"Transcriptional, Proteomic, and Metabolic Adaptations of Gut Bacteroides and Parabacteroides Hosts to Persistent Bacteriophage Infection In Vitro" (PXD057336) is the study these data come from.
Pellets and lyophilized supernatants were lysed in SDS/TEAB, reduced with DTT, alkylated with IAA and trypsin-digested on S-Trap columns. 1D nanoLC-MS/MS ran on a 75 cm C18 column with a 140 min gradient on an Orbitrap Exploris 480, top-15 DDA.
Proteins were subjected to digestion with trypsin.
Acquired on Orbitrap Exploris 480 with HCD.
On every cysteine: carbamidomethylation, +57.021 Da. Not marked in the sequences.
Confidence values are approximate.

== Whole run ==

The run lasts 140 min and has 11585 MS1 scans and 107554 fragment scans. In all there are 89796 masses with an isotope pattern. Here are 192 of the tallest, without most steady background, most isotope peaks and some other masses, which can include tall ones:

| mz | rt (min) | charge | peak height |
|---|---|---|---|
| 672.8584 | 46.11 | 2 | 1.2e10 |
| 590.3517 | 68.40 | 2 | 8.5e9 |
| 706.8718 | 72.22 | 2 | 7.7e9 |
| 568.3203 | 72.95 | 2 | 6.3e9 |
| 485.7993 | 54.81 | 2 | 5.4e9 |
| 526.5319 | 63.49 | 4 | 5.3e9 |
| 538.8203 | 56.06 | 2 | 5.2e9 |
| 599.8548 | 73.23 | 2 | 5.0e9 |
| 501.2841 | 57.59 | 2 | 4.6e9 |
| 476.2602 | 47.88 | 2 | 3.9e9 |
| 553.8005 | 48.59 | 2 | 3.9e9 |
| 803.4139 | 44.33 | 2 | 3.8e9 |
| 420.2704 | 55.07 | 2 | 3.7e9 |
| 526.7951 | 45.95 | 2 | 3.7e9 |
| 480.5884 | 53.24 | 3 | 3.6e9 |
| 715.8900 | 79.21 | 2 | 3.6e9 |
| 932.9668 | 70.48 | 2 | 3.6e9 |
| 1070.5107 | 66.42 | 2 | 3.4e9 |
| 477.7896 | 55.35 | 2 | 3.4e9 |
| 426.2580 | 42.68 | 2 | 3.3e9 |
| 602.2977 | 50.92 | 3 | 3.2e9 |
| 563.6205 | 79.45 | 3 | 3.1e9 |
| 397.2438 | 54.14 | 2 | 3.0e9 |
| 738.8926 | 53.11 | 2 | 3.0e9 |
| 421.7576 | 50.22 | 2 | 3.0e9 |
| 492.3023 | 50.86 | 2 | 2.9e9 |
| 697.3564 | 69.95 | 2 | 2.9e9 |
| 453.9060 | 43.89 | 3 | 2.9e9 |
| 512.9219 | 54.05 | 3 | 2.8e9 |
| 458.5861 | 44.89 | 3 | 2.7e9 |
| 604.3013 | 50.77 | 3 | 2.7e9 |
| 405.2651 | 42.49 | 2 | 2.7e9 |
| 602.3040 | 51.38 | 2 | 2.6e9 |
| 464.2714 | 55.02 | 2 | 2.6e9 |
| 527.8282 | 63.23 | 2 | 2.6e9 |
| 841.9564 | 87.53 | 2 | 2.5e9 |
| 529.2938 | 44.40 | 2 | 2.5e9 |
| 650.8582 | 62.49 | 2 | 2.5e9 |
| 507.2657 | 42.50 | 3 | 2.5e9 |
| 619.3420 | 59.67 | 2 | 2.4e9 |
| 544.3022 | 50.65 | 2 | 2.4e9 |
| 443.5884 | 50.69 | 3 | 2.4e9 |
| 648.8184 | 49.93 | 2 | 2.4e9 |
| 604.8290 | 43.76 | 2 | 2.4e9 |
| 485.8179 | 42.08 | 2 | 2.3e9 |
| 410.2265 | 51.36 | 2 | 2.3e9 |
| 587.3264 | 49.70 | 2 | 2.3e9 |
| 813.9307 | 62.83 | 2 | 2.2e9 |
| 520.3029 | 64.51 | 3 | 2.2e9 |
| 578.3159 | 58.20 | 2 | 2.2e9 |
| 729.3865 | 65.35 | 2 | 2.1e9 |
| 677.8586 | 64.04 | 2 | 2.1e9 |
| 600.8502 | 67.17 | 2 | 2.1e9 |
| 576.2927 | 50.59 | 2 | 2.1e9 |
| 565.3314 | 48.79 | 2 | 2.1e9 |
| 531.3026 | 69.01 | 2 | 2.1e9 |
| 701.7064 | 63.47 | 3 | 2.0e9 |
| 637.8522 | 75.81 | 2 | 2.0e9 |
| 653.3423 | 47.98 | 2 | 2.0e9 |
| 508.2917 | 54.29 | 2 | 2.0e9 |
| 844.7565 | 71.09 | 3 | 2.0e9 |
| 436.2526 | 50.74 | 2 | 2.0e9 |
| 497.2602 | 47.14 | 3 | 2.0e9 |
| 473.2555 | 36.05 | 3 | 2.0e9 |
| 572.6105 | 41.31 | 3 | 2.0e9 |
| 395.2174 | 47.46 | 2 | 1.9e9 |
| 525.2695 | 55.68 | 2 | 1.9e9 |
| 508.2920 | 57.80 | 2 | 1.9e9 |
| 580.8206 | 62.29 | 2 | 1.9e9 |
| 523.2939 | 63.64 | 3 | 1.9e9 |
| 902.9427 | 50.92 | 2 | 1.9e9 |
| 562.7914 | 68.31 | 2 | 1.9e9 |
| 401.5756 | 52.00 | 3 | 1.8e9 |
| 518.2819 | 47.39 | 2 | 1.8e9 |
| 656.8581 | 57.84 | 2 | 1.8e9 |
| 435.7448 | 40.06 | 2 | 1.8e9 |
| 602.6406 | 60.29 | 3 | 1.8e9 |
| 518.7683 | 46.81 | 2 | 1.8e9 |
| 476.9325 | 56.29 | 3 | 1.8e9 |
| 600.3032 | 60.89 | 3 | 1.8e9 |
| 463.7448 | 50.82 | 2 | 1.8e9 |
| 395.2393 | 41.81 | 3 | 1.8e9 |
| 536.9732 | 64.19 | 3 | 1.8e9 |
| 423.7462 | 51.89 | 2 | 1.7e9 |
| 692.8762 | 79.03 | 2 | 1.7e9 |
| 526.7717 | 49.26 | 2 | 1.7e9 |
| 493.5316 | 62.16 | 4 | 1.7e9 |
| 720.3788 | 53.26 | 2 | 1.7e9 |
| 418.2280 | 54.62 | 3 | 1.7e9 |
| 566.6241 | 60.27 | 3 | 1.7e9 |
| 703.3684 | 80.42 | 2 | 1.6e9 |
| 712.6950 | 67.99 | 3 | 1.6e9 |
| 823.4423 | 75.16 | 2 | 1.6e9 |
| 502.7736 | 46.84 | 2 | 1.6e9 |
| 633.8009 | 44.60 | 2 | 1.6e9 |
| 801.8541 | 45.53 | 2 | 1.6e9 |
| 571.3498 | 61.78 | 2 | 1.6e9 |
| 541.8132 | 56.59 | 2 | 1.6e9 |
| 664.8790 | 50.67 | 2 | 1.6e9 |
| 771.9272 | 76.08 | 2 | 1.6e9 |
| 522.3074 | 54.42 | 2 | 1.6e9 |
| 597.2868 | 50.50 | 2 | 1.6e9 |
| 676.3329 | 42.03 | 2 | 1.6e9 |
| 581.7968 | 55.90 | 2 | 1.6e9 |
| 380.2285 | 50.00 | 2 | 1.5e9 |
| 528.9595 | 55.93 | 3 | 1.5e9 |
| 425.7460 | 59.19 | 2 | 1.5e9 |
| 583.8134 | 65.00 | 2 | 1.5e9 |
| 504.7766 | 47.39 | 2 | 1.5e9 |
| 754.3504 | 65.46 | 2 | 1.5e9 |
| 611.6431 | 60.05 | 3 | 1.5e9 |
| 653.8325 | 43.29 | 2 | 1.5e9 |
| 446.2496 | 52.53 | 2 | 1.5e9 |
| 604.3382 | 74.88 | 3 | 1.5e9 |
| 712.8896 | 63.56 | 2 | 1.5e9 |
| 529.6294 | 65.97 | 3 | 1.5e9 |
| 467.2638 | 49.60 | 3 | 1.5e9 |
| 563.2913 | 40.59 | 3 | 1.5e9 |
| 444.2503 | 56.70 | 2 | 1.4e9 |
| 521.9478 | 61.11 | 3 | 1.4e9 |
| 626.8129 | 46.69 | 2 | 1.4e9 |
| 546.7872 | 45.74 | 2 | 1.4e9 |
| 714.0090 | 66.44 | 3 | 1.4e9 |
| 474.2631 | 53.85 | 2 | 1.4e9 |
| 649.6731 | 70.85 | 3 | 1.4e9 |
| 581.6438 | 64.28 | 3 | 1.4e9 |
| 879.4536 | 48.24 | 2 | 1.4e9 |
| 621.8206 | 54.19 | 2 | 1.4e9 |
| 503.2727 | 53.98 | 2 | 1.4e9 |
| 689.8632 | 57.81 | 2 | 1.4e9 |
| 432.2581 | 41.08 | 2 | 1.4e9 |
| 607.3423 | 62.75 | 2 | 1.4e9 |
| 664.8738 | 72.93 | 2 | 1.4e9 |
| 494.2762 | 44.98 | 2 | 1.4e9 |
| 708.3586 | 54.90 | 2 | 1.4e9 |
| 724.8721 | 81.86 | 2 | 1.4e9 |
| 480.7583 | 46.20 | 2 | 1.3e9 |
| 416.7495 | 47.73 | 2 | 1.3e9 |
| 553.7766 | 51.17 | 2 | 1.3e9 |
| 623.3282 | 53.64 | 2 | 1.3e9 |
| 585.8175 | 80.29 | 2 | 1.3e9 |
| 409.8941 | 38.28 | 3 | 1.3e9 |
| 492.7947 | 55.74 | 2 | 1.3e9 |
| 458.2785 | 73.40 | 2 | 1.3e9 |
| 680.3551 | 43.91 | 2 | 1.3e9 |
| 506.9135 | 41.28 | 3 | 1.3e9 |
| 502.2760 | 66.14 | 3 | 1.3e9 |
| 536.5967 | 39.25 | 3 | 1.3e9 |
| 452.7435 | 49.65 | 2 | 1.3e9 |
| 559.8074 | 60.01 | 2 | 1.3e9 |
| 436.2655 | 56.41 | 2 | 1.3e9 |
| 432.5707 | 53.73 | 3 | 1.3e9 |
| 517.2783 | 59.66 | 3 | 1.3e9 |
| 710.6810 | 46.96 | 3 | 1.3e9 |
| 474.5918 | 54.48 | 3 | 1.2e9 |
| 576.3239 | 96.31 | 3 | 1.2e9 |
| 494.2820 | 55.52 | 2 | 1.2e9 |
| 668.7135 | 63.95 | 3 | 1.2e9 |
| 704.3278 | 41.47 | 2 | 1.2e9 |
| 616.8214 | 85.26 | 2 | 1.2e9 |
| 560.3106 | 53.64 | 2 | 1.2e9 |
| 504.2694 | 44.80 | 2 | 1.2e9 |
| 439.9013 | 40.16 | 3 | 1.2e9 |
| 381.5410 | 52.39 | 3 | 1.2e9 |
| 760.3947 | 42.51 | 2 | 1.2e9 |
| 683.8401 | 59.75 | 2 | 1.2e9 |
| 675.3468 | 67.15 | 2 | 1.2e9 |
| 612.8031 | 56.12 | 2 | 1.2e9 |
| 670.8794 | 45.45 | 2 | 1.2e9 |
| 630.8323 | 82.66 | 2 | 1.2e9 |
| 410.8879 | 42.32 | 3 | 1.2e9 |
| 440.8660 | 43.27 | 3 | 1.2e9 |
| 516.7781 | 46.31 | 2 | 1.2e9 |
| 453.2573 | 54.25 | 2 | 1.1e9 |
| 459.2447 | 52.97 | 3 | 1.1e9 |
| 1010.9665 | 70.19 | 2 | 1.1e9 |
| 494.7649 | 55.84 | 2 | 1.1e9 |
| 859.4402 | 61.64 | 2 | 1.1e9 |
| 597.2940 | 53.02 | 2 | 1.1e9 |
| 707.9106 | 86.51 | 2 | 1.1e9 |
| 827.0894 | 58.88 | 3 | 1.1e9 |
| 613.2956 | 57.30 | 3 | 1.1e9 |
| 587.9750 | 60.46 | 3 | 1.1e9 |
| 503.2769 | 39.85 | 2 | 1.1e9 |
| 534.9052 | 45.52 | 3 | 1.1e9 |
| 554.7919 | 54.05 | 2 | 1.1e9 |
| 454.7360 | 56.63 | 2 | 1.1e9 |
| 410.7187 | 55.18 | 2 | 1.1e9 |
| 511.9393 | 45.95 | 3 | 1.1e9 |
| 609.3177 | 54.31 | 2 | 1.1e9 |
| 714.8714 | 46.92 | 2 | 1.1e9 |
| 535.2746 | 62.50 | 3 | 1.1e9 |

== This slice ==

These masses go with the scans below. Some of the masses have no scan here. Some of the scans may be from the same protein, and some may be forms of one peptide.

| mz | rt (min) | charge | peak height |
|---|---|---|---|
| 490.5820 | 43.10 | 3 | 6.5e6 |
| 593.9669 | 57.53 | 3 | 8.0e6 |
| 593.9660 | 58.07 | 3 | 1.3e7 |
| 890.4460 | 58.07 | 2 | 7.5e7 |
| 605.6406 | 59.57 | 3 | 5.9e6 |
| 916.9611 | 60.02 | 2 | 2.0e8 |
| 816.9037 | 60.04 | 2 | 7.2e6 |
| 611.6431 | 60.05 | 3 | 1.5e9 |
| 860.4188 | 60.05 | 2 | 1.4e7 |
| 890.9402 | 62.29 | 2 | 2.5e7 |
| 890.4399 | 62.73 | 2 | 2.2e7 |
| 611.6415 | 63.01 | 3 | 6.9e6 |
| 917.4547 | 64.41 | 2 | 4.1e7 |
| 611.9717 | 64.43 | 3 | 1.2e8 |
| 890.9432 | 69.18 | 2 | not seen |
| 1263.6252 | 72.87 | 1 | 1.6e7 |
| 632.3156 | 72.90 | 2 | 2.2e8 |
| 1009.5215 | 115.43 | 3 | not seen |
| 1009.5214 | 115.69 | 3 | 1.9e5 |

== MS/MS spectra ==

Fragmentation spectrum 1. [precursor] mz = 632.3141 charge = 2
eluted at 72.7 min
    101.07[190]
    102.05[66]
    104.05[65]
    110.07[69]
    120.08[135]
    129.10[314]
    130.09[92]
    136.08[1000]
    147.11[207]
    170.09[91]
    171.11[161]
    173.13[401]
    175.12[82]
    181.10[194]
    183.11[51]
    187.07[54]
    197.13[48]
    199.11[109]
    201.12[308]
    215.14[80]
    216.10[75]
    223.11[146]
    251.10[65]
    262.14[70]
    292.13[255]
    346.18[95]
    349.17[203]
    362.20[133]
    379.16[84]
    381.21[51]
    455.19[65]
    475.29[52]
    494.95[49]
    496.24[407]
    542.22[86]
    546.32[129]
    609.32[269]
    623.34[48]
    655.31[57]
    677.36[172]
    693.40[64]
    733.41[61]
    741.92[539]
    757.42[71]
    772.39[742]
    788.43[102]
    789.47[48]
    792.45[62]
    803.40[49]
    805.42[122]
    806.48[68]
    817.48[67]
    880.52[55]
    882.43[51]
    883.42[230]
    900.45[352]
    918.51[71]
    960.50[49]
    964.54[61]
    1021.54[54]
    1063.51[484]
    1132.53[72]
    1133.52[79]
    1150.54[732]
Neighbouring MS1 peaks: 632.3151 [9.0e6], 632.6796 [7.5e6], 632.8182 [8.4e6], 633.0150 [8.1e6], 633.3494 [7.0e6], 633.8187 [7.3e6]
Sequences that fit:
1. ISYQYIFSDK: 99%
Protein: DUF4988 domain-containing protein (DWX27_08200, A0A412P9Z9, Bacteroides intestinalis)
Peaks accounted for: immonium Q (101.07), immonium F (120.08), y1-H2O (129.10), y1-NH3 (130.09), immonium Y (136.08), y1 (147.11), a2 (173.13), b2-H2O (183.11), b2 (201.12), internal-SY-CO (223.11), internal-SY (251.10), y2 (262.14), internal-YQ (292.13), b3-H2O (346.18), y3 (349.17), internal-SYQ (379.16), internal-YQY (455.19), y4 (496.24), internal-SYQY (542.22), y5 (609.32), b5 (655.31), y6 (772.39), y7-H2O (882.43), y7-NH3 (883.42), y7 (900.45), y8 (1063.51), y9-H2O (1132.53), y9-NH3 (1133.52), y9 (1150.54)
Probable co-eluting peptide: GGTPTPPKEILQMAISQK/3 at m/z 632.68, with b3 (216.10), y3 (362.20), y4 (475.29), y5 (546.32), y6 (677.36), y7 (805.42)

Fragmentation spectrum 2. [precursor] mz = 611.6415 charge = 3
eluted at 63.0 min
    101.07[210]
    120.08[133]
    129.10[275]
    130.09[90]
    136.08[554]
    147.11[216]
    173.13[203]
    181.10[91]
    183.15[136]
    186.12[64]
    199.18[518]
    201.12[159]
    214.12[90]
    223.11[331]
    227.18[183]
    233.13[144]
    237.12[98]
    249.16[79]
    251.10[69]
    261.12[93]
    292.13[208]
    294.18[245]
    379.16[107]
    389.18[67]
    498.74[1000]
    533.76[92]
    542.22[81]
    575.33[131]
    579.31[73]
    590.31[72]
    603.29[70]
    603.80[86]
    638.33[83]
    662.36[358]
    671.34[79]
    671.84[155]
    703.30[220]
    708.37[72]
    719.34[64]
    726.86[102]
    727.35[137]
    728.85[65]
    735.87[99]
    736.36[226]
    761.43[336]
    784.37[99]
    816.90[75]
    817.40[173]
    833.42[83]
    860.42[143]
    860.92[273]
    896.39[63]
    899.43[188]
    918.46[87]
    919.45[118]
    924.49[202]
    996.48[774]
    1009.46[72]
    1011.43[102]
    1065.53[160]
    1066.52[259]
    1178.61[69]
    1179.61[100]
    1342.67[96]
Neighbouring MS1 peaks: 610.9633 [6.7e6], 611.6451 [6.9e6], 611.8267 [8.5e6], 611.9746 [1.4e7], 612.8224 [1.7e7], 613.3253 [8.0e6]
Compared with scan 1, this peptide measures about 569.29 Da heavier. Recurring here: that scan's b2 and y1. Shifted by that mass: scan 1's y3 to 918.46 (y8 here), y4 to 1065.53 (y9 here), y5 to 1178.61 (y10 here).
Sequences that fit:
1. ISYQYIFSDKNNNVK: 99%
Protein: DUF4988 domain-containing protein (DWX27_08200, A0A412P9Z9, Bacteroides intestinalis)
Peaks accounted for: immonium Q (101.07), immonium F (120.08), y1-H2O (129.10), y1-NH3 (130.09), immonium Y (136.08), y1 (147.11), a2 (173.13), b2 (201.12), y11++ (671.34), y12-NH3++ (726.86), y13++ (816.90), y14++ (860.42), y14++ isotope (860.92), y8 (918.46), y9 (1065.53), y10 (1178.61), y10 isotope (1179.61)

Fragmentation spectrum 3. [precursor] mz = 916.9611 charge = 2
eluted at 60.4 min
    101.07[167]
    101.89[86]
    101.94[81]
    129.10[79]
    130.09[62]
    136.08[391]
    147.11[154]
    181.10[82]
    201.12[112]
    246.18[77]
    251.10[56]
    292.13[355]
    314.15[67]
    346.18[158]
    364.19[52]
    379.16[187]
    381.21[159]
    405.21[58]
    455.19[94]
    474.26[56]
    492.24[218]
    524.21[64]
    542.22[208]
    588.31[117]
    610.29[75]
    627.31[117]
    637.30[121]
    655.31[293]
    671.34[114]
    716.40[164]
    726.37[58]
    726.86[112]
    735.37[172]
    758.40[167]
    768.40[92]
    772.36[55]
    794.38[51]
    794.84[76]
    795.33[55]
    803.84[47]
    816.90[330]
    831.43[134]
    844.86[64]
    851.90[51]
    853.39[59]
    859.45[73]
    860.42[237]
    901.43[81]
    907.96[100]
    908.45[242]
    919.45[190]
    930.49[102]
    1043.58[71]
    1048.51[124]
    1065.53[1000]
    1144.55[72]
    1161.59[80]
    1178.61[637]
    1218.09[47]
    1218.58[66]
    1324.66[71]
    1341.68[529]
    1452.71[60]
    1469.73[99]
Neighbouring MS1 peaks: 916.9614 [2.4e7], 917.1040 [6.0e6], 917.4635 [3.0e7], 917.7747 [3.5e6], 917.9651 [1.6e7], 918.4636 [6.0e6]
Same neutral mass as scan 2, in a different charge state, but 3 min earlier. Shared peaks include scan 2's b2, y1, y9, y10, y11++, y13++ and y14++.
Sequences that fit:
1. ISYQYIFSDKNNNVK: 99%
Protein: DUF4988 domain-containing protein (DWX27_08200, A0A412P9Z9, Bacteroides intestinalis)
Peaks accounted for: immonium Q (101.07), y1-H2O (129.10), y1-NH3 (130.09), immonium Y (136.08), y1 (147.11), b2 (201.12), y2 (246.18), internal-SY (251.10), internal-YQ (292.13), b3-H2O (346.18), b3 (364.19), internal-SYQ (379.16), internal-QYI (405.21), internal-YQY (455.19), b4 (492.24), internal-SYQY (542.22), y5 (588.31), a5 (627.31), b5-H2O (637.30), b5 (655.31), y11++ (671.34), y6 (716.40), y12-H2O++ (726.37), y12-NH3++ (726.86), y12++ (735.37), b6 (768.40), b13++ (794.38), y13++ (816.90), y7 (831.43), y14-NH3++ (851.90), y14++ (860.42), precursor-H2O++ (907.96), precursor-NH3++ (908.45), y9-NH3 (1048.51), y9 (1065.53), y10-NH3 (1161.59), y10 (1178.61), y11-NH3 (1324.66), y11 (1341.68), y12-NH3 (1452.71), y12 (1469.73)
Probable co-eluting peptide: ANQFSEQYHHNYSVLATPAEGLSGK/3 at m/z 916.77, with b3 (314.15), y8 (758.40), y9 (859.45), y10 (930.49)

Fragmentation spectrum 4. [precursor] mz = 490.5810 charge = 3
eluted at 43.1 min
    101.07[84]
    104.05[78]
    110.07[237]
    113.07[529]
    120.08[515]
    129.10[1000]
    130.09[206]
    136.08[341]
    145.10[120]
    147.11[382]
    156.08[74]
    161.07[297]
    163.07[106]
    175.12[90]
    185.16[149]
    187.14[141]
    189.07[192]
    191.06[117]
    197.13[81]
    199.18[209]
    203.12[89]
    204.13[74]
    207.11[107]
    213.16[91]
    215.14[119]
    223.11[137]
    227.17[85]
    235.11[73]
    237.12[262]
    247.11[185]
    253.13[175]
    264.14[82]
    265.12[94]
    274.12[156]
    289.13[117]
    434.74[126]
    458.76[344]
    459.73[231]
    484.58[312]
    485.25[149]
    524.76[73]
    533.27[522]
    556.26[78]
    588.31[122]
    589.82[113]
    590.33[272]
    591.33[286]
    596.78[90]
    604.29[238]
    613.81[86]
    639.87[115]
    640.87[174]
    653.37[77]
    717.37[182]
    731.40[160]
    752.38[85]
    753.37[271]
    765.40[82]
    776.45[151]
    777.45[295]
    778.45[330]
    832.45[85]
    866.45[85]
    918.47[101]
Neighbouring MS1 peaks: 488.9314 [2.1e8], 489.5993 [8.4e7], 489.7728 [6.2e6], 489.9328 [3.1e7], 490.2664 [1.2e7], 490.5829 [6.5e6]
Sequences that fit:
1. QYIFSDKNNNVK: 80%
Protein: DUF4988 domain-containing protein (DWX27_08200, A0A412P9Z9, Bacteroides intestinalis), if the peptide is right
Peaks accounted for: a1 (101.07), immonium F (120.08), y1-H2O (129.10), y1-NH3 (130.09), immonium Y (136.08), y1 (147.11), a2 (264.14), b2-H2O (274.12), y8++ (459.73), precursor-H2O+++ (484.58), y9-NH3++ (524.76), y9++ (533.27), y5 (588.31), y10++ (589.82), y8 (918.47)

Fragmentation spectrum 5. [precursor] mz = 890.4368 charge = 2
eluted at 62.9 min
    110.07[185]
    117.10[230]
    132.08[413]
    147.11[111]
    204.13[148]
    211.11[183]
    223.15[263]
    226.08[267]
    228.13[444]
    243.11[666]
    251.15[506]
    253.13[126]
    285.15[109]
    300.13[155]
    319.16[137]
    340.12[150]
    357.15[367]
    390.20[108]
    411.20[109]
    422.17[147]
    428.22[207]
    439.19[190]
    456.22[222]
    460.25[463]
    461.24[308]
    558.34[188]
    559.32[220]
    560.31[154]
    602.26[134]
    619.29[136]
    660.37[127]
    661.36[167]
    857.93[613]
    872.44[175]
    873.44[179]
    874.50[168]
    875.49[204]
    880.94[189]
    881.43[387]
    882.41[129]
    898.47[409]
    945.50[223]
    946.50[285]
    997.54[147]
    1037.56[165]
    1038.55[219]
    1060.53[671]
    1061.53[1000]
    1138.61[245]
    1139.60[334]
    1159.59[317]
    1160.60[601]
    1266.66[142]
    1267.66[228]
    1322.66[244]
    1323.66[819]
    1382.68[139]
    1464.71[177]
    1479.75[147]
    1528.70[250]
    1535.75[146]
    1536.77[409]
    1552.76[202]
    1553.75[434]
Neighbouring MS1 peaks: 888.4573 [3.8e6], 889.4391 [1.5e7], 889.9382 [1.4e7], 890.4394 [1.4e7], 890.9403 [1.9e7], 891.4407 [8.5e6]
Sequences that fit:
1. VQGNDGATYTLTVAANGK: 90%
Protein: DUF4988 domain-containing protein (DWX27_08200, A0A412P9Z9, Bacteroides intestinalis)
Peaks accounted for: y1 (147.11), y2 (204.13), b2-NH3 (211.11), b2 (228.13), b3 (285.15), y5 (460.25), y6 (559.32), y7 (660.37), y9 (874.50), y10 (1037.56), y11 (1138.61), y13 (1266.66), y16 (1552.76)

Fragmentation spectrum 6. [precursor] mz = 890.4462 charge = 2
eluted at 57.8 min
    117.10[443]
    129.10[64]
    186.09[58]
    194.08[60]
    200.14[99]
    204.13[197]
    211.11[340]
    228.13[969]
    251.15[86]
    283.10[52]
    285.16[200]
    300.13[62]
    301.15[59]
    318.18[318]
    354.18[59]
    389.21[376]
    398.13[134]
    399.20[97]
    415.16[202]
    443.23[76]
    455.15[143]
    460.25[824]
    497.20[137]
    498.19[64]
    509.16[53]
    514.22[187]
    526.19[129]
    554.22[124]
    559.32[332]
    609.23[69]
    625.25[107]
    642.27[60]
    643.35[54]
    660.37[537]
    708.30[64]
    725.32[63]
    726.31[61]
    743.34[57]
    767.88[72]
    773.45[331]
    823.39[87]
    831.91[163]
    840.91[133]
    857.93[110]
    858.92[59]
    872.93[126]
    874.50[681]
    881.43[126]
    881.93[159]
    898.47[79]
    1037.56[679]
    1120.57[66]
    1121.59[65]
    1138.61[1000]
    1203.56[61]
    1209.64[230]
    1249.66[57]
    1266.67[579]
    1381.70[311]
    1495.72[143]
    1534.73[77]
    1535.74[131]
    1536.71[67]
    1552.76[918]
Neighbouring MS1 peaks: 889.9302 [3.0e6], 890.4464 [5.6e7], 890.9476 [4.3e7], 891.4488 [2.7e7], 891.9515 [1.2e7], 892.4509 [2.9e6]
The same precursor as scan 5, but 5 min earlier. The peaks in common include scan 5's y5, y6, y7, y9, y10, y11, y13 and y16.
Sequences that fit:
1. VQGNDGATYTLTVAANGK: 99%
Protein: DUF4988 domain-containing protein (DWX27_08200, A0A412P9Z9, Bacteroides intestinalis)
Peaks accounted for: y1-H2O (129.10), internal-QG (186.09), a2 (200.14), y2 (204.13), b2-NH3 (211.11), b2 (228.13), b3 (285.16), internal-QGN (300.13), y3-NH3 (301.15), y3 (318.18), y4 (389.21), b4 (399.20), internal-QGND (415.16), y5-NH3 (443.23), y5 (460.25), b5-NH3 (497.20), b5 (514.22), b6-NH3 (554.22), y6 (559.32), b7-NH3 (625.25), y7 (660.37), b8-H2O (725.32), y16-H2O++ (767.88), y8 (773.45), y17-H2O++ (831.91), y17++ (840.91), y9 (874.50), precursor-H2O++ (881.43), precursor-NH3++ (881.93), y10 (1037.56), y11-NH3 (1121.59), y11 (1138.61), b12-H2O (1203.56), y12 (1209.64), y13 (1266.67), y14 (1381.70), y16-NH3 (1535.74), y16 (1552.76)

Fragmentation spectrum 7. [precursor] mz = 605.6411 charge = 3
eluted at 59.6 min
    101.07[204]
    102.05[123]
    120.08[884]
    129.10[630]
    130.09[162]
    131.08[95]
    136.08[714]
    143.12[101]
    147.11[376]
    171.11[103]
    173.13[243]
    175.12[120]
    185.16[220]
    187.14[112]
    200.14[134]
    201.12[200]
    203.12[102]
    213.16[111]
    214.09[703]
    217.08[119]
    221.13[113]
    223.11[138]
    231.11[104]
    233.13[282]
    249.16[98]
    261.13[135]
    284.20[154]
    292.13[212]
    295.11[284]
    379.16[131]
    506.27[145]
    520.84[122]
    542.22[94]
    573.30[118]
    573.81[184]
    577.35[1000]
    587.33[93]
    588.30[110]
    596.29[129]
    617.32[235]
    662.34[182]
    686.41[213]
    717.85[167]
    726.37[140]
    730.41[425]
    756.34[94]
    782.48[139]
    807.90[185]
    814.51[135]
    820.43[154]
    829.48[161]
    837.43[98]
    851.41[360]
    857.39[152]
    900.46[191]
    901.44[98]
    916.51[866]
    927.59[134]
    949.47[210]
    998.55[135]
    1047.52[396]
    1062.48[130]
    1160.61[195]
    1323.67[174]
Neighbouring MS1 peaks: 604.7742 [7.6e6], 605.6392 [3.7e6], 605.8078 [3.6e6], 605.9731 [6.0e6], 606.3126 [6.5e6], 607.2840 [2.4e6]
Against scan 2, this peptide measures about 18.00 Da lighter. Shared peaks include scan 2's b2 and y1. Shifted by that mass, divided by the ion's charge: that scan's y8 to 900.46, y9 to 1047.52, y10 to 1160.61, y11++ to 662.34, y13++ to 807.90.
Sequences that fit:
1. ISYQYIFSD[Dehydrated]KNNNVK: 55%
2. ISYQYIFS[Dehydrated]DKNNNVK: 35%
Protein: DUF4988 domain-containing protein (DWX27_08200, A0A412P9Z9, Bacteroides intestinalis)
Peaks accounted for, assuming the first: immonium Q (101.07), immonium F (120.08), y1-H2O (129.10), y1-NH3 (130.09), immonium Y (136.08), y1 (147.11), a2 (173.13), b2 (201.12), internal-SYQ (379.16), y11++ (662.34), y12-NH3++ (717.85), y12++ (726.37), y13++ (807.90), y14++ (851.41), y8 (900.46), y9 (1047.52), y10 (1160.61), y11 (1323.67)

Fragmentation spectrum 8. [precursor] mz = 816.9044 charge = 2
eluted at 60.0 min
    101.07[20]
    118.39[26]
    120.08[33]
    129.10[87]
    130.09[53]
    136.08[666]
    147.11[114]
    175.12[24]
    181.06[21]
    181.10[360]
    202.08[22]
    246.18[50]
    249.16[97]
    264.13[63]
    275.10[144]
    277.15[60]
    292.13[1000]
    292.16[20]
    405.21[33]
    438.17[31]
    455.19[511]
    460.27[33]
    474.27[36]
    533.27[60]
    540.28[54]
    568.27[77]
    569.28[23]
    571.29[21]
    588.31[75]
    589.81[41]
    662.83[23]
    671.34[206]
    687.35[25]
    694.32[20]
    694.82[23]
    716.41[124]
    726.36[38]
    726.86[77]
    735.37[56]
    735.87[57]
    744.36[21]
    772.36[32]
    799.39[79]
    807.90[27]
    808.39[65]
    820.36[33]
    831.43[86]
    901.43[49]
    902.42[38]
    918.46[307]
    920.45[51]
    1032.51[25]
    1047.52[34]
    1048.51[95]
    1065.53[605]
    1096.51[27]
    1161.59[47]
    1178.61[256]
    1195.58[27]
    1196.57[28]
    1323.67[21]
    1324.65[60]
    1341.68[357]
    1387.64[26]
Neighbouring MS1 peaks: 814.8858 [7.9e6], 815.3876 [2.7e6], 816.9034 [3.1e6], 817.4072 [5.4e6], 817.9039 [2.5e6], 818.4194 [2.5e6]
Against scan 2, this peptide measures about 200.11 Da lighter. The peaks in common include that scan's y1, y8, y9, y10 and y11++.
Sequences that fit:
1. YQYIFSDKNNNVK: 99%
Protein: DUF4988 domain-containing protein (DWX27_08200, A0A412P9Z9, Bacteroides intestinalis)
Peaks accounted for: immonium Q (101.07), immonium F (120.08), y1-H2O (129.10), y1-NH3 (130.09), immonium Y (136.08), y1 (147.11), y2 (246.18), internal-YI-CO (249.16), a2 (264.13), b2-NH3 (275.10), internal-YI (277.15), b2 (292.13), internal-QYI (405.21), b3-NH3 (438.17), b3 (455.19), y4 (474.27), y9++ (533.27), a4 (540.28), b4 (568.27), y5-NH3 (571.29), y5 (588.31), y10++ (589.81), y11-NH3++ (662.83), y11++ (671.34), b11++ (694.32), b11++ isotope (694.82), y6 (716.41), y12-H2O++ (726.36), y12-NH3++ (726.86), y12++ (735.37), y12++ isotope (735.87), precursor-H2O++ (807.90), precursor-NH3++ (808.39), y7 (831.43), y8-NH3 (901.43), y8 (918.46), y9-H2O (1047.52), y9-NH3 (1048.51), y9 (1065.53), y10-NH3 (1161.59), y10 (1178.61), y11-H2O (1323.67), y11-NH3 (1324.65), y11 (1341.68), b11 (1387.64)

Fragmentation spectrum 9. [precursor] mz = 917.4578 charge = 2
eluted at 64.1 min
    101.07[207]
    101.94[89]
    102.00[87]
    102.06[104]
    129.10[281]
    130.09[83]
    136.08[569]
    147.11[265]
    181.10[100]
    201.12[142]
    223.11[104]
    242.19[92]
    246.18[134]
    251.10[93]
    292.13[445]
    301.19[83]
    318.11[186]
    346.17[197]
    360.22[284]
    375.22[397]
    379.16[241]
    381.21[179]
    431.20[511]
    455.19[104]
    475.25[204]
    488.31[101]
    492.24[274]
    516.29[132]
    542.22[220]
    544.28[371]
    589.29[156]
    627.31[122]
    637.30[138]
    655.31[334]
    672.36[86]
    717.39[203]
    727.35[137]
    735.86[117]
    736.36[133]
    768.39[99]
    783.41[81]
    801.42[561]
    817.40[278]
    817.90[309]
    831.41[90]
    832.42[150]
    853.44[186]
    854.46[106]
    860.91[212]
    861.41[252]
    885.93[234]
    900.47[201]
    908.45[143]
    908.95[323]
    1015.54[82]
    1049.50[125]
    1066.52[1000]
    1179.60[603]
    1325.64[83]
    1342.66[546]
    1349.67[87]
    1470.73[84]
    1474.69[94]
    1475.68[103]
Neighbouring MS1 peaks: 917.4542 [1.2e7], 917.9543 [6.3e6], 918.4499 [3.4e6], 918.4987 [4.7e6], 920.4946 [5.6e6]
Compared with scan 3, the neutral mass is about 0.99 Da heavier. The peaks in common include scan 3's b2, b4, b5, b6, y1 and y2. Moved by the same mass: scan 3's y5 to 589.29, y6 to 717.39, y7 to 832.42, y9 to 1066.52, y10 to 1179.60.
Sequences that fit:
1. ISYQYIFSDKNN[Deamidated]NVK: 98%
Protein: DUF4988 domain-containing protein (DWX27_08200, A0A412P9Z9, Bacteroides intestinalis)
Peaks accounted for: immonium Q (101.07), y1-H2O (129.10), y1-NH3 (130.09), immonium Y (136.08), y1 (147.11), b2 (201.12), internal-SY-CO (223.11), y2 (246.18), internal-SY (251.10), internal-YQ (292.13), b3-H2O (346.17), y3 (360.22), internal-SYQ (379.16), internal-YQY (455.19), y4 (475.25), b4 (492.24), internal-SYQY (542.22), y5 (589.29), a5 (627.31), b5-H2O (637.30), b5 (655.31), y6 (717.39), y12-NH3++ (727.35), y12++ (735.86), y12++ isotope (736.36), b6 (768.39), y13++ (817.40), y13++ isotope (817.90), y7 (832.42), y14++ (860.91), y14++ isotope (861.41), precursor-H2O++ (908.45), precursor-NH3++ (908.95), y9-NH3 (1049.50), y9 (1066.52), y10 (1179.60), y11-NH3 (1325.64), y11 (1342.66), y12 (1470.73), b12 (1474.69), b12 isotope (1475.68)

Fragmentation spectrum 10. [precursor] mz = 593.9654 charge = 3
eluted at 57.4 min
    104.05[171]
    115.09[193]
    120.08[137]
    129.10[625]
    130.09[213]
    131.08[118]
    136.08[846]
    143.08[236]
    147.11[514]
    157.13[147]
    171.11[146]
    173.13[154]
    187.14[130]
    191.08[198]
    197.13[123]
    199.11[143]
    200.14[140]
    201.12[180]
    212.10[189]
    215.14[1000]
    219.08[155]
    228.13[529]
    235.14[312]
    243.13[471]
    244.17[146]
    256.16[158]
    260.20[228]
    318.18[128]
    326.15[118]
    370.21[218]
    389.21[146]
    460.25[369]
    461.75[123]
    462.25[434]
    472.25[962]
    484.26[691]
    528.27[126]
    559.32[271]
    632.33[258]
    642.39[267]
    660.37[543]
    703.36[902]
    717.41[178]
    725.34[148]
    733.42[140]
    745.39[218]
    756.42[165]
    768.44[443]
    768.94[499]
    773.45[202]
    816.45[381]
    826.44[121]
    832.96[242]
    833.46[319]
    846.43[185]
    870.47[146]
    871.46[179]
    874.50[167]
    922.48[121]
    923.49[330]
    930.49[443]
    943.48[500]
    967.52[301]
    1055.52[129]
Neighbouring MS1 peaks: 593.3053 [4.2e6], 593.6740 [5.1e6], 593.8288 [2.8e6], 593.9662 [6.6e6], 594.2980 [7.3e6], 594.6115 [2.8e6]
The same neutral mass as scan 6, in a different charge state and at about the same time. Recurring here: scan 6's b2, y3, y4, y5, y6, y7, y8 and y9.
Sequences that fit:
1. VQGNDGATYTLTVAANGK: 99%
Protein: DUF4988 domain-containing protein (DWX27_08200, A0A412P9Z9, Bacteroides intestinalis)
Peaks accounted for: y1-H2O (129.10), y1-NH3 (130.09), immonium Y (136.08), y1 (147.11), a2 (200.14), b2 (228.13), y3 (318.18), y4 (389.21), y5 (460.25), y6 (559.32), y7 (660.37), y8-NH3 (756.42), y8 (773.45), y9 (874.50)

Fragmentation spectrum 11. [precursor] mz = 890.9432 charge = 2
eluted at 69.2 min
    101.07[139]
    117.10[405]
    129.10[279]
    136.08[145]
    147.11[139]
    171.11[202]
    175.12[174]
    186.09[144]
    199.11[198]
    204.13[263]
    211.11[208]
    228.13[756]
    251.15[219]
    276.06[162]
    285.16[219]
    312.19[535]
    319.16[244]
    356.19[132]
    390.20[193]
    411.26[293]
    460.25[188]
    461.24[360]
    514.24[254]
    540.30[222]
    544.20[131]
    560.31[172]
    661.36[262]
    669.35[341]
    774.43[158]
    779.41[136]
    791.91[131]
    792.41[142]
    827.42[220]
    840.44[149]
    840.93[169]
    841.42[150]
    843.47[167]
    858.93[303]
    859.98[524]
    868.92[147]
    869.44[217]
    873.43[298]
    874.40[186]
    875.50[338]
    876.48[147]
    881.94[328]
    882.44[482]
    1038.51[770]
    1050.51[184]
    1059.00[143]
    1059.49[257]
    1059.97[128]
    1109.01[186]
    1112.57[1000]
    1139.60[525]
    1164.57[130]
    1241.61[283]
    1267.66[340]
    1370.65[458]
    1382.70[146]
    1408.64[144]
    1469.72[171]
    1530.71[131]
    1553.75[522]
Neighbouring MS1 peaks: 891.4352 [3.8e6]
Compared with scan 6, this peptide measures about 0.99 Da heavier. Shared peaks include scan 6's b2, b3 and y2. Shifted by that mass: that scan's y4 to 390.20, y5 to 461.24, y6 to 560.31, y7 to 661.36, y8 to 774.43.
Sequences that fit:
1. VQGNDGATYTLTVAAN[Deamidated]GK: 99%
Protein: DUF4988 domain-containing protein (DWX27_08200, A0A412P9Z9, Bacteroides intestinalis)
Peaks accounted for: immonium Q (101.07), y1-H2O (129.10), immonium Y (136.08), y1 (147.11), y2 (204.13), b2-NH3 (211.11), b2 (228.13), b3 (285.16), y3 (319.16), y4 (390.20), y5 (461.24), y6 (560.31), y7 (661.36), y8 (774.43), y17++ (841.42), y9 (875.50), precursor-H2O++ (881.94), precursor-NH3++ (882.44), y11 (1139.60), y13 (1267.66), y14 (1382.70), y16 (1553.75)

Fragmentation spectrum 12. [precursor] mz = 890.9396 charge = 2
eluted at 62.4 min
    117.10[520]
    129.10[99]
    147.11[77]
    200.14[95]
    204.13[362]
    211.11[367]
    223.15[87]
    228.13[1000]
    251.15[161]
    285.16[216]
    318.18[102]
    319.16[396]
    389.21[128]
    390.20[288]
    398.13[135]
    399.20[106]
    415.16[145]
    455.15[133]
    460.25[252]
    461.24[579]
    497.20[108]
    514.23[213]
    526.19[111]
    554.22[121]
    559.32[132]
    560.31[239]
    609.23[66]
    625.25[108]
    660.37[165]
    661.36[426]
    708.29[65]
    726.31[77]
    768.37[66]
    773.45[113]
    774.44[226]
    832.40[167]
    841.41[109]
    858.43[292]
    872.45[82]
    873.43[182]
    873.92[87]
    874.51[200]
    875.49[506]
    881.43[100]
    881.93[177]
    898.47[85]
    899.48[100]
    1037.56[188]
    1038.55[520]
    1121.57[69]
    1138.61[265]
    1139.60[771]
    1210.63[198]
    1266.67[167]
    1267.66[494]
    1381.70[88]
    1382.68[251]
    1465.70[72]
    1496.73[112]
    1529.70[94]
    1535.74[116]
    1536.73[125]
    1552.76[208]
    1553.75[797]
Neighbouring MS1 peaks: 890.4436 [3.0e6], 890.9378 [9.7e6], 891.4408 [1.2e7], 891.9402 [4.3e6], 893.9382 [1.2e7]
Same precursor as scan 11, but 7 min earlier. Shared peaks include scan 11's y7, y8, y9, y11, y13, y14, y16 and y17++.
Sequences that fit:
1. VQGNDGATYTLTVAAN[Deamidated]GK: 98%
Protein: DUF4988 domain-containing protein (DWX27_08200, A0A412P9Z9, Bacteroides intestinalis)
Peaks accounted for: y1-H2O (129.10), y1 (147.11), a2 (200.14), y2 (204.13), b2-NH3 (211.11), b2 (228.13), b3 (285.16), y3 (319.16), y4 (390.20), b4 (399.20), internal-QGND (415.16), y5 (461.24), b5-NH3 (497.20), b5 (514.23), b6-NH3 (554.22), y6 (560.31), b7-NH3 (625.25), y7 (661.36), b8-NH3 (726.31), y16-H2O++ (768.37), y8 (774.44), y17-H2O++ (832.40), y17++ (841.41), y9 (875.49), precursor-H2O++ (881.93), y10 (1038.55), y11-H2O (1121.57), y11 (1139.60), y12 (1210.63), y13 (1267.66), y14 (1382.68), y15 (1496.73), y16-H2O (1535.74), y16-NH3 (1536.73), y16 (1553.75)

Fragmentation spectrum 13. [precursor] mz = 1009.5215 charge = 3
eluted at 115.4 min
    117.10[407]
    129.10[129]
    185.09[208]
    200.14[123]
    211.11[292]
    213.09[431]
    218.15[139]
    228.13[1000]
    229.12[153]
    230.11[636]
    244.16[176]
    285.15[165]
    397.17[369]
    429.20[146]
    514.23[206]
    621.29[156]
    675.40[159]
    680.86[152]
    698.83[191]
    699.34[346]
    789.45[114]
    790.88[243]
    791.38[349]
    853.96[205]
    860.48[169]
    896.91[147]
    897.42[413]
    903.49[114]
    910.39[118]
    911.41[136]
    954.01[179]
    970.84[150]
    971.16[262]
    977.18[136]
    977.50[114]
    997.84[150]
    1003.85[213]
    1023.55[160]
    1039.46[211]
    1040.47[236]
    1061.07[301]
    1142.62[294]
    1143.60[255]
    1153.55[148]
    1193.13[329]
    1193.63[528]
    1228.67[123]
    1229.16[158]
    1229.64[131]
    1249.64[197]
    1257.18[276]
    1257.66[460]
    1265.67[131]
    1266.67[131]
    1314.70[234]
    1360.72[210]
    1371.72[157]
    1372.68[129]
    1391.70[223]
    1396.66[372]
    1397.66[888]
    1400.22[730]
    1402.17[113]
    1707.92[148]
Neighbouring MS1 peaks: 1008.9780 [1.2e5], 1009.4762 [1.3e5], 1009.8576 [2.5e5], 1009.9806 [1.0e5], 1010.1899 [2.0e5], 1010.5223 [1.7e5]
Compared with scan 6, the neutral mass is about 1246.66 Da heavier. The peaks in common include scan 6's b2, b3 and b5.
Sequences that fit:
1. VQGNDGATYTLTVAANGKELYANGTSLVAK: 99%
Protein: DUF4988 domain-containing protein (DWX27_08200, A0A412P9Z9, Bacteroides intestinalis)
Peaks accounted for: y1-H2O (129.10), a2 (200.14), b2-NH3 (211.11), y2 (218.15), b2 (228.13), internal-GAT (230.11), b3 (285.15), b5 (514.23), y7 (675.40), y8 (789.45), y17++ (853.96), y9 (860.48), y18++ (903.49), y19++ (954.01), precursor-NH3+++ (1003.85), y10 (1023.55), y21++ (1061.07), y22++ (1142.62), y23++ (1193.13), y23++ isotope (1193.63), y24++ (1228.67), y25++ (1257.18), y12 (1265.67), y12 isotope (1266.67), y26++ (1314.70), y27++ (1371.72), b14 (1391.70), b28-NH3++ (1396.66), y28++ (1400.22)

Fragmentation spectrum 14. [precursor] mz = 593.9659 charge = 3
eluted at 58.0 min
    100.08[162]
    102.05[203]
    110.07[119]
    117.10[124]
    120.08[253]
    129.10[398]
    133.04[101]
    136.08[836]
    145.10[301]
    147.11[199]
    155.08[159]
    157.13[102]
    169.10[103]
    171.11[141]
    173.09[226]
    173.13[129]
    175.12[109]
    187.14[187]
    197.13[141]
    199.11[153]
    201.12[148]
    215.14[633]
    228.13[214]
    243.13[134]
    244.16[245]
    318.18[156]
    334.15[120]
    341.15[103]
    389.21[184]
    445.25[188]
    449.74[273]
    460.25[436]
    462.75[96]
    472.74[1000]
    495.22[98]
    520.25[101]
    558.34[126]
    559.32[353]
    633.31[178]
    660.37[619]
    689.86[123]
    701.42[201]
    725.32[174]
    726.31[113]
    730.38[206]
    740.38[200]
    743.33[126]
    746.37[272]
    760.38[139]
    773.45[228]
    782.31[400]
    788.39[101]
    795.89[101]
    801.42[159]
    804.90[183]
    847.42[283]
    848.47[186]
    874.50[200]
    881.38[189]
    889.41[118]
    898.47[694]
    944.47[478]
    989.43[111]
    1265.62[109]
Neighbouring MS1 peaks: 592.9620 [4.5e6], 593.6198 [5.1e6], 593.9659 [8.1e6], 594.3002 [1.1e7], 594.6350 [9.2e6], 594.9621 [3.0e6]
Same precursor as scan 10. Shared peaks include scan 10's y1, y3, y4, y5, y6, y7, y8 and y9.
Sequences that fit:
1. VQGNDGATYTLTVAANGK: 99%
Protein: DUF4988 domain-containing protein (DWX27_08200, A0A412P9Z9, Bacteroides intestinalis)
Peaks accounted for: y1-H2O (129.10), immonium Y (136.08), y1 (147.11), b2 (228.13), y3 (318.18), y4 (389.21), y5 (460.25), y6 (559.32), y7 (660.37), b8-H2O (725.32), b8-NH3 (726.31), b8 (743.33), y8 (773.45), y9 (874.50), b10-H2O (989.43)
Probable co-eluting peptide: HLGPDM[Oxidation]DVPAGDIGVGGR/3 at m/z 593.62, with y1 (175.12), y5 (445.25), b5 (520.25), y6 (558.34), y8 (730.38), b7 (782.31), y9 (801.42), b8 (881.38), y10 (898.47)

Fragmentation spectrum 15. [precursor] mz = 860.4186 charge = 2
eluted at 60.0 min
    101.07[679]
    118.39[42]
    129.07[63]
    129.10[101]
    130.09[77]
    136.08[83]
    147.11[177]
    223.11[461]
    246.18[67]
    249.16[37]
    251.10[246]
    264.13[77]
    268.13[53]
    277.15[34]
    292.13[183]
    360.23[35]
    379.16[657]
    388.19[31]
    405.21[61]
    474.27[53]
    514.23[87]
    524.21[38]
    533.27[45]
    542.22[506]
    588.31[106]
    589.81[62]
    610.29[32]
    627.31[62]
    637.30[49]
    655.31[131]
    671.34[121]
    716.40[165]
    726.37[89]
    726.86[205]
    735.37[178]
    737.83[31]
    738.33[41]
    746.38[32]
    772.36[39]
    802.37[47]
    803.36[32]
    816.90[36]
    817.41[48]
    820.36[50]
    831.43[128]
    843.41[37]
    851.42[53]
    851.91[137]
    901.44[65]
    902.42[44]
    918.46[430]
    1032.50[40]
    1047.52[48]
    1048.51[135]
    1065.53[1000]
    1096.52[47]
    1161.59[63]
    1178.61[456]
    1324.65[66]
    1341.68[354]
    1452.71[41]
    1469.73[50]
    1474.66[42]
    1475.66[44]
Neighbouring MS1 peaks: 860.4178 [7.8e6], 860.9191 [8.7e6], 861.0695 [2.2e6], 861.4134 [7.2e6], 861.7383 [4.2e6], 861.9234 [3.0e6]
Relative to scan 8, the neutral mass is about 87.03 Da heavier. The two peak together, so the shorter may have broken off the longer in the ion source. Shared peaks include that scan's y8, y9, y9++, y10, y10++, y11, y11++ and y12++. Shifted by that mass, divided by the ion's charge: that scan's b2 to 379.16 (b3 here), b3 to 542.22 (b4 here), b4 to 655.31 (b5 here), b11 to 1474.66 (b12 here), b11++ to 737.83 (b12++ here).
Sequences that fit:
1. SYQYIFSDKNNNVK: 99%
Protein: DUF4988 domain-containing protein (DWX27_08200, A0A412P9Z9, Bacteroides intestinalis)
Peaks accounted for: immonium Q (101.07), y1-H2O (129.10), y1-NH3 (130.09), immonium Y (136.08), y1 (147.11), a2 (223.11), y2 (246.18), internal-YI-CO (249.16), b2 (251.10), internal-YQ-CO (264.13), internal-YI (277.15), internal-YQ (292.13), b3 (379.16), internal-QYI (405.21), y4 (474.27), a4 (514.23), b4-H2O (524.21), y9++ (533.27), b4 (542.22), y5 (588.31), y10++ (589.81), a5 (627.31), b5-H2O (637.30), b5 (655.31), y11++ (671.34), y6 (716.40), y12-H2O++ (726.37), y12-NH3++ (726.86), y12++ (735.37), b12++ (737.83), b6 (802.37), y13++ (816.90), y13++ isotope (817.41), y7 (831.43), precursor-H2O++ (851.42), precursor-NH3++ (851.91), y8-NH3 (901.44), y8 (918.46), y9-H2O (1047.52), y9-NH3 (1048.51), y9 (1065.53), y10-NH3 (1161.59), y10 (1178.61), y11-NH3 (1324.65), y11 (1341.68), y12-NH3 (1452.71), y12 (1469.73), b12 (1474.66), b12 isotope (1475.66)

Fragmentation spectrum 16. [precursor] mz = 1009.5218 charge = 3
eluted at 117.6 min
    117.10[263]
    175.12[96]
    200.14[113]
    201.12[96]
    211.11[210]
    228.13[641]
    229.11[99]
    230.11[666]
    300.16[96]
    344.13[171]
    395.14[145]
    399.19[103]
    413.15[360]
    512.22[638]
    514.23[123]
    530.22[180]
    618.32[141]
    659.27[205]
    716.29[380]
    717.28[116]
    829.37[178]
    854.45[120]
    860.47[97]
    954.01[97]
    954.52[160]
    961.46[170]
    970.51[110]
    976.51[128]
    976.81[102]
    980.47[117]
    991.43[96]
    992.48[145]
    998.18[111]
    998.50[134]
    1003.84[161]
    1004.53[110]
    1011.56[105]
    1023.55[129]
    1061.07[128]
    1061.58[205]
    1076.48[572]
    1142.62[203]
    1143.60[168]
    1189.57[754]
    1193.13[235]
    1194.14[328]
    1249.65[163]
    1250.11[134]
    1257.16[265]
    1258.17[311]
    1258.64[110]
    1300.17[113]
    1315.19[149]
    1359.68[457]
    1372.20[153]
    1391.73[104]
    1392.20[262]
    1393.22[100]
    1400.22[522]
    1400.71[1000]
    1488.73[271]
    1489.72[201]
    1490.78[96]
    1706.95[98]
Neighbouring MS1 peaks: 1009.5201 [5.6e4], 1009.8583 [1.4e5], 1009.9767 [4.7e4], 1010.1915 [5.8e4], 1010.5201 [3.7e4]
Same precursor as scan 13, but 2 min later. Shared peaks include that scan's y9, y10, y19++, y21++, y22++, y23++, y25++ and y28++.
Sequences that fit:
1. VQGNDGATYTLTVAANGKELYANGTSLVAK: 90%
Protein: DUF4988 domain-containing protein (DWX27_08200, A0A412P9Z9, Bacteroides intestinalis)
Peaks accounted for: a2 (200.14), y2-NH3 (201.12), b2-NH3 (211.11), b2 (228.13), internal-GAT (230.11), b4 (399.19), b5 (514.23), y9 (860.47), y19++ (954.01), precursor-NH3+++ (1003.84), y10 (1023.55), y21++ (1061.07), y21++ isotope (1061.58), y22++ (1142.62), y23++ (1193.13), y25++ (1257.16), y28++ (1400.22), y28++ isotope (1400.71)

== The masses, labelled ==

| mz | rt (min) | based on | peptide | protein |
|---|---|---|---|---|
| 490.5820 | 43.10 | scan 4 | QYIFSDKNNNVK (uncertain) | DUF4988 domain-containing protein (A0A412P9Z9), if the peptide is right |
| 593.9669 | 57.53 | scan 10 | VQGNDGATYTLTVAANGK | DUF4988 domain-containing protein (A0A412P9Z9) |
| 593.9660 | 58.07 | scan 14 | VQGNDGATYTLTVAANGK | DUF4988 domain-containing protein (A0A412P9Z9) |
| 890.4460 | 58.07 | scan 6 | VQGNDGATYTLTVAANGK | DUF4988 domain-containing protein (A0A412P9Z9) |
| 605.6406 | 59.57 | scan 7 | ISYQYIFSD[Dehydrated]KNNNVK (site uncertain) | DUF4988 domain-containing protein (A0A412P9Z9) |
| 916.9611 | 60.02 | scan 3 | ISYQYIFSDKNNNVK | DUF4988 domain-containing protein (A0A412P9Z9) |
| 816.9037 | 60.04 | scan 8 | YQYIFSDKNNNVK | DUF4988 domain-containing protein (A0A412P9Z9) |
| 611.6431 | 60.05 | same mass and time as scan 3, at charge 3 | ISYQYIFSDKNNNVK | DUF4988 domain-containing protein (A0A412P9Z9) |
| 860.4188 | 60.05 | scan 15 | SYQYIFSDKNNNVK | DUF4988 domain-containing protein (A0A412P9Z9) |
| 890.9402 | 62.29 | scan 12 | VQGNDGATYTLTVAAN[Deamidated]GK | DUF4988 domain-containing protein (A0A412P9Z9) |
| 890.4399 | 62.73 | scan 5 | VQGNDGATYTLTVAANGK | DUF4988 domain-containing protein (A0A412P9Z9) |
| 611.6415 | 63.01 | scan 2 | ISYQYIFSDKNNNVK | DUF4988 domain-containing protein (A0A412P9Z9) |
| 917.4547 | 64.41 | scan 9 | ISYQYIFSDKNN[Deamidated]NVK | DUF4988 domain-containing protein (A0A412P9Z9) |
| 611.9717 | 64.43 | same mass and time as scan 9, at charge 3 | ISYQYIFSDKNN[Deamidated]NVK | DUF4988 domain-containing protein (A0A412P9Z9) |
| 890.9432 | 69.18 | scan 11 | VQGNDGATYTLTVAAN[Deamidated]GK | DUF4988 domain-containing protein (A0A412P9Z9) |
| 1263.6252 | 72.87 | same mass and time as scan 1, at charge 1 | ISYQYIFSDK | DUF4988 domain-containing protein (A0A412P9Z9) |
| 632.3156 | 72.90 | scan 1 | ISYQYIFSDK | DUF4988 domain-containing protein (A0A412P9Z9) |
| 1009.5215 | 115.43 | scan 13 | VQGNDGATYTLTVAANGKELYANGTSLVAK | DUF4988 domain-containing protein (A0A412P9Z9) |
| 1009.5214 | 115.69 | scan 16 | VQGNDGATYTLTVAANGKELYANGTSLVAK | DUF4988 domain-containing protein (A0A412P9Z9) |

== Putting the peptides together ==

- Scans 1, 2, 3, 5, 6, 7, 8, 9, 10, 11, 12, 13, 14, 15 and 16: 6 peptides of DUF4988 domain-containing protein (DWX27_08200, A0A412P9Z9, Bacteroides intestinalis). These scans cover residues 714-758 of its 963 residues. Scan 4 may belong here too.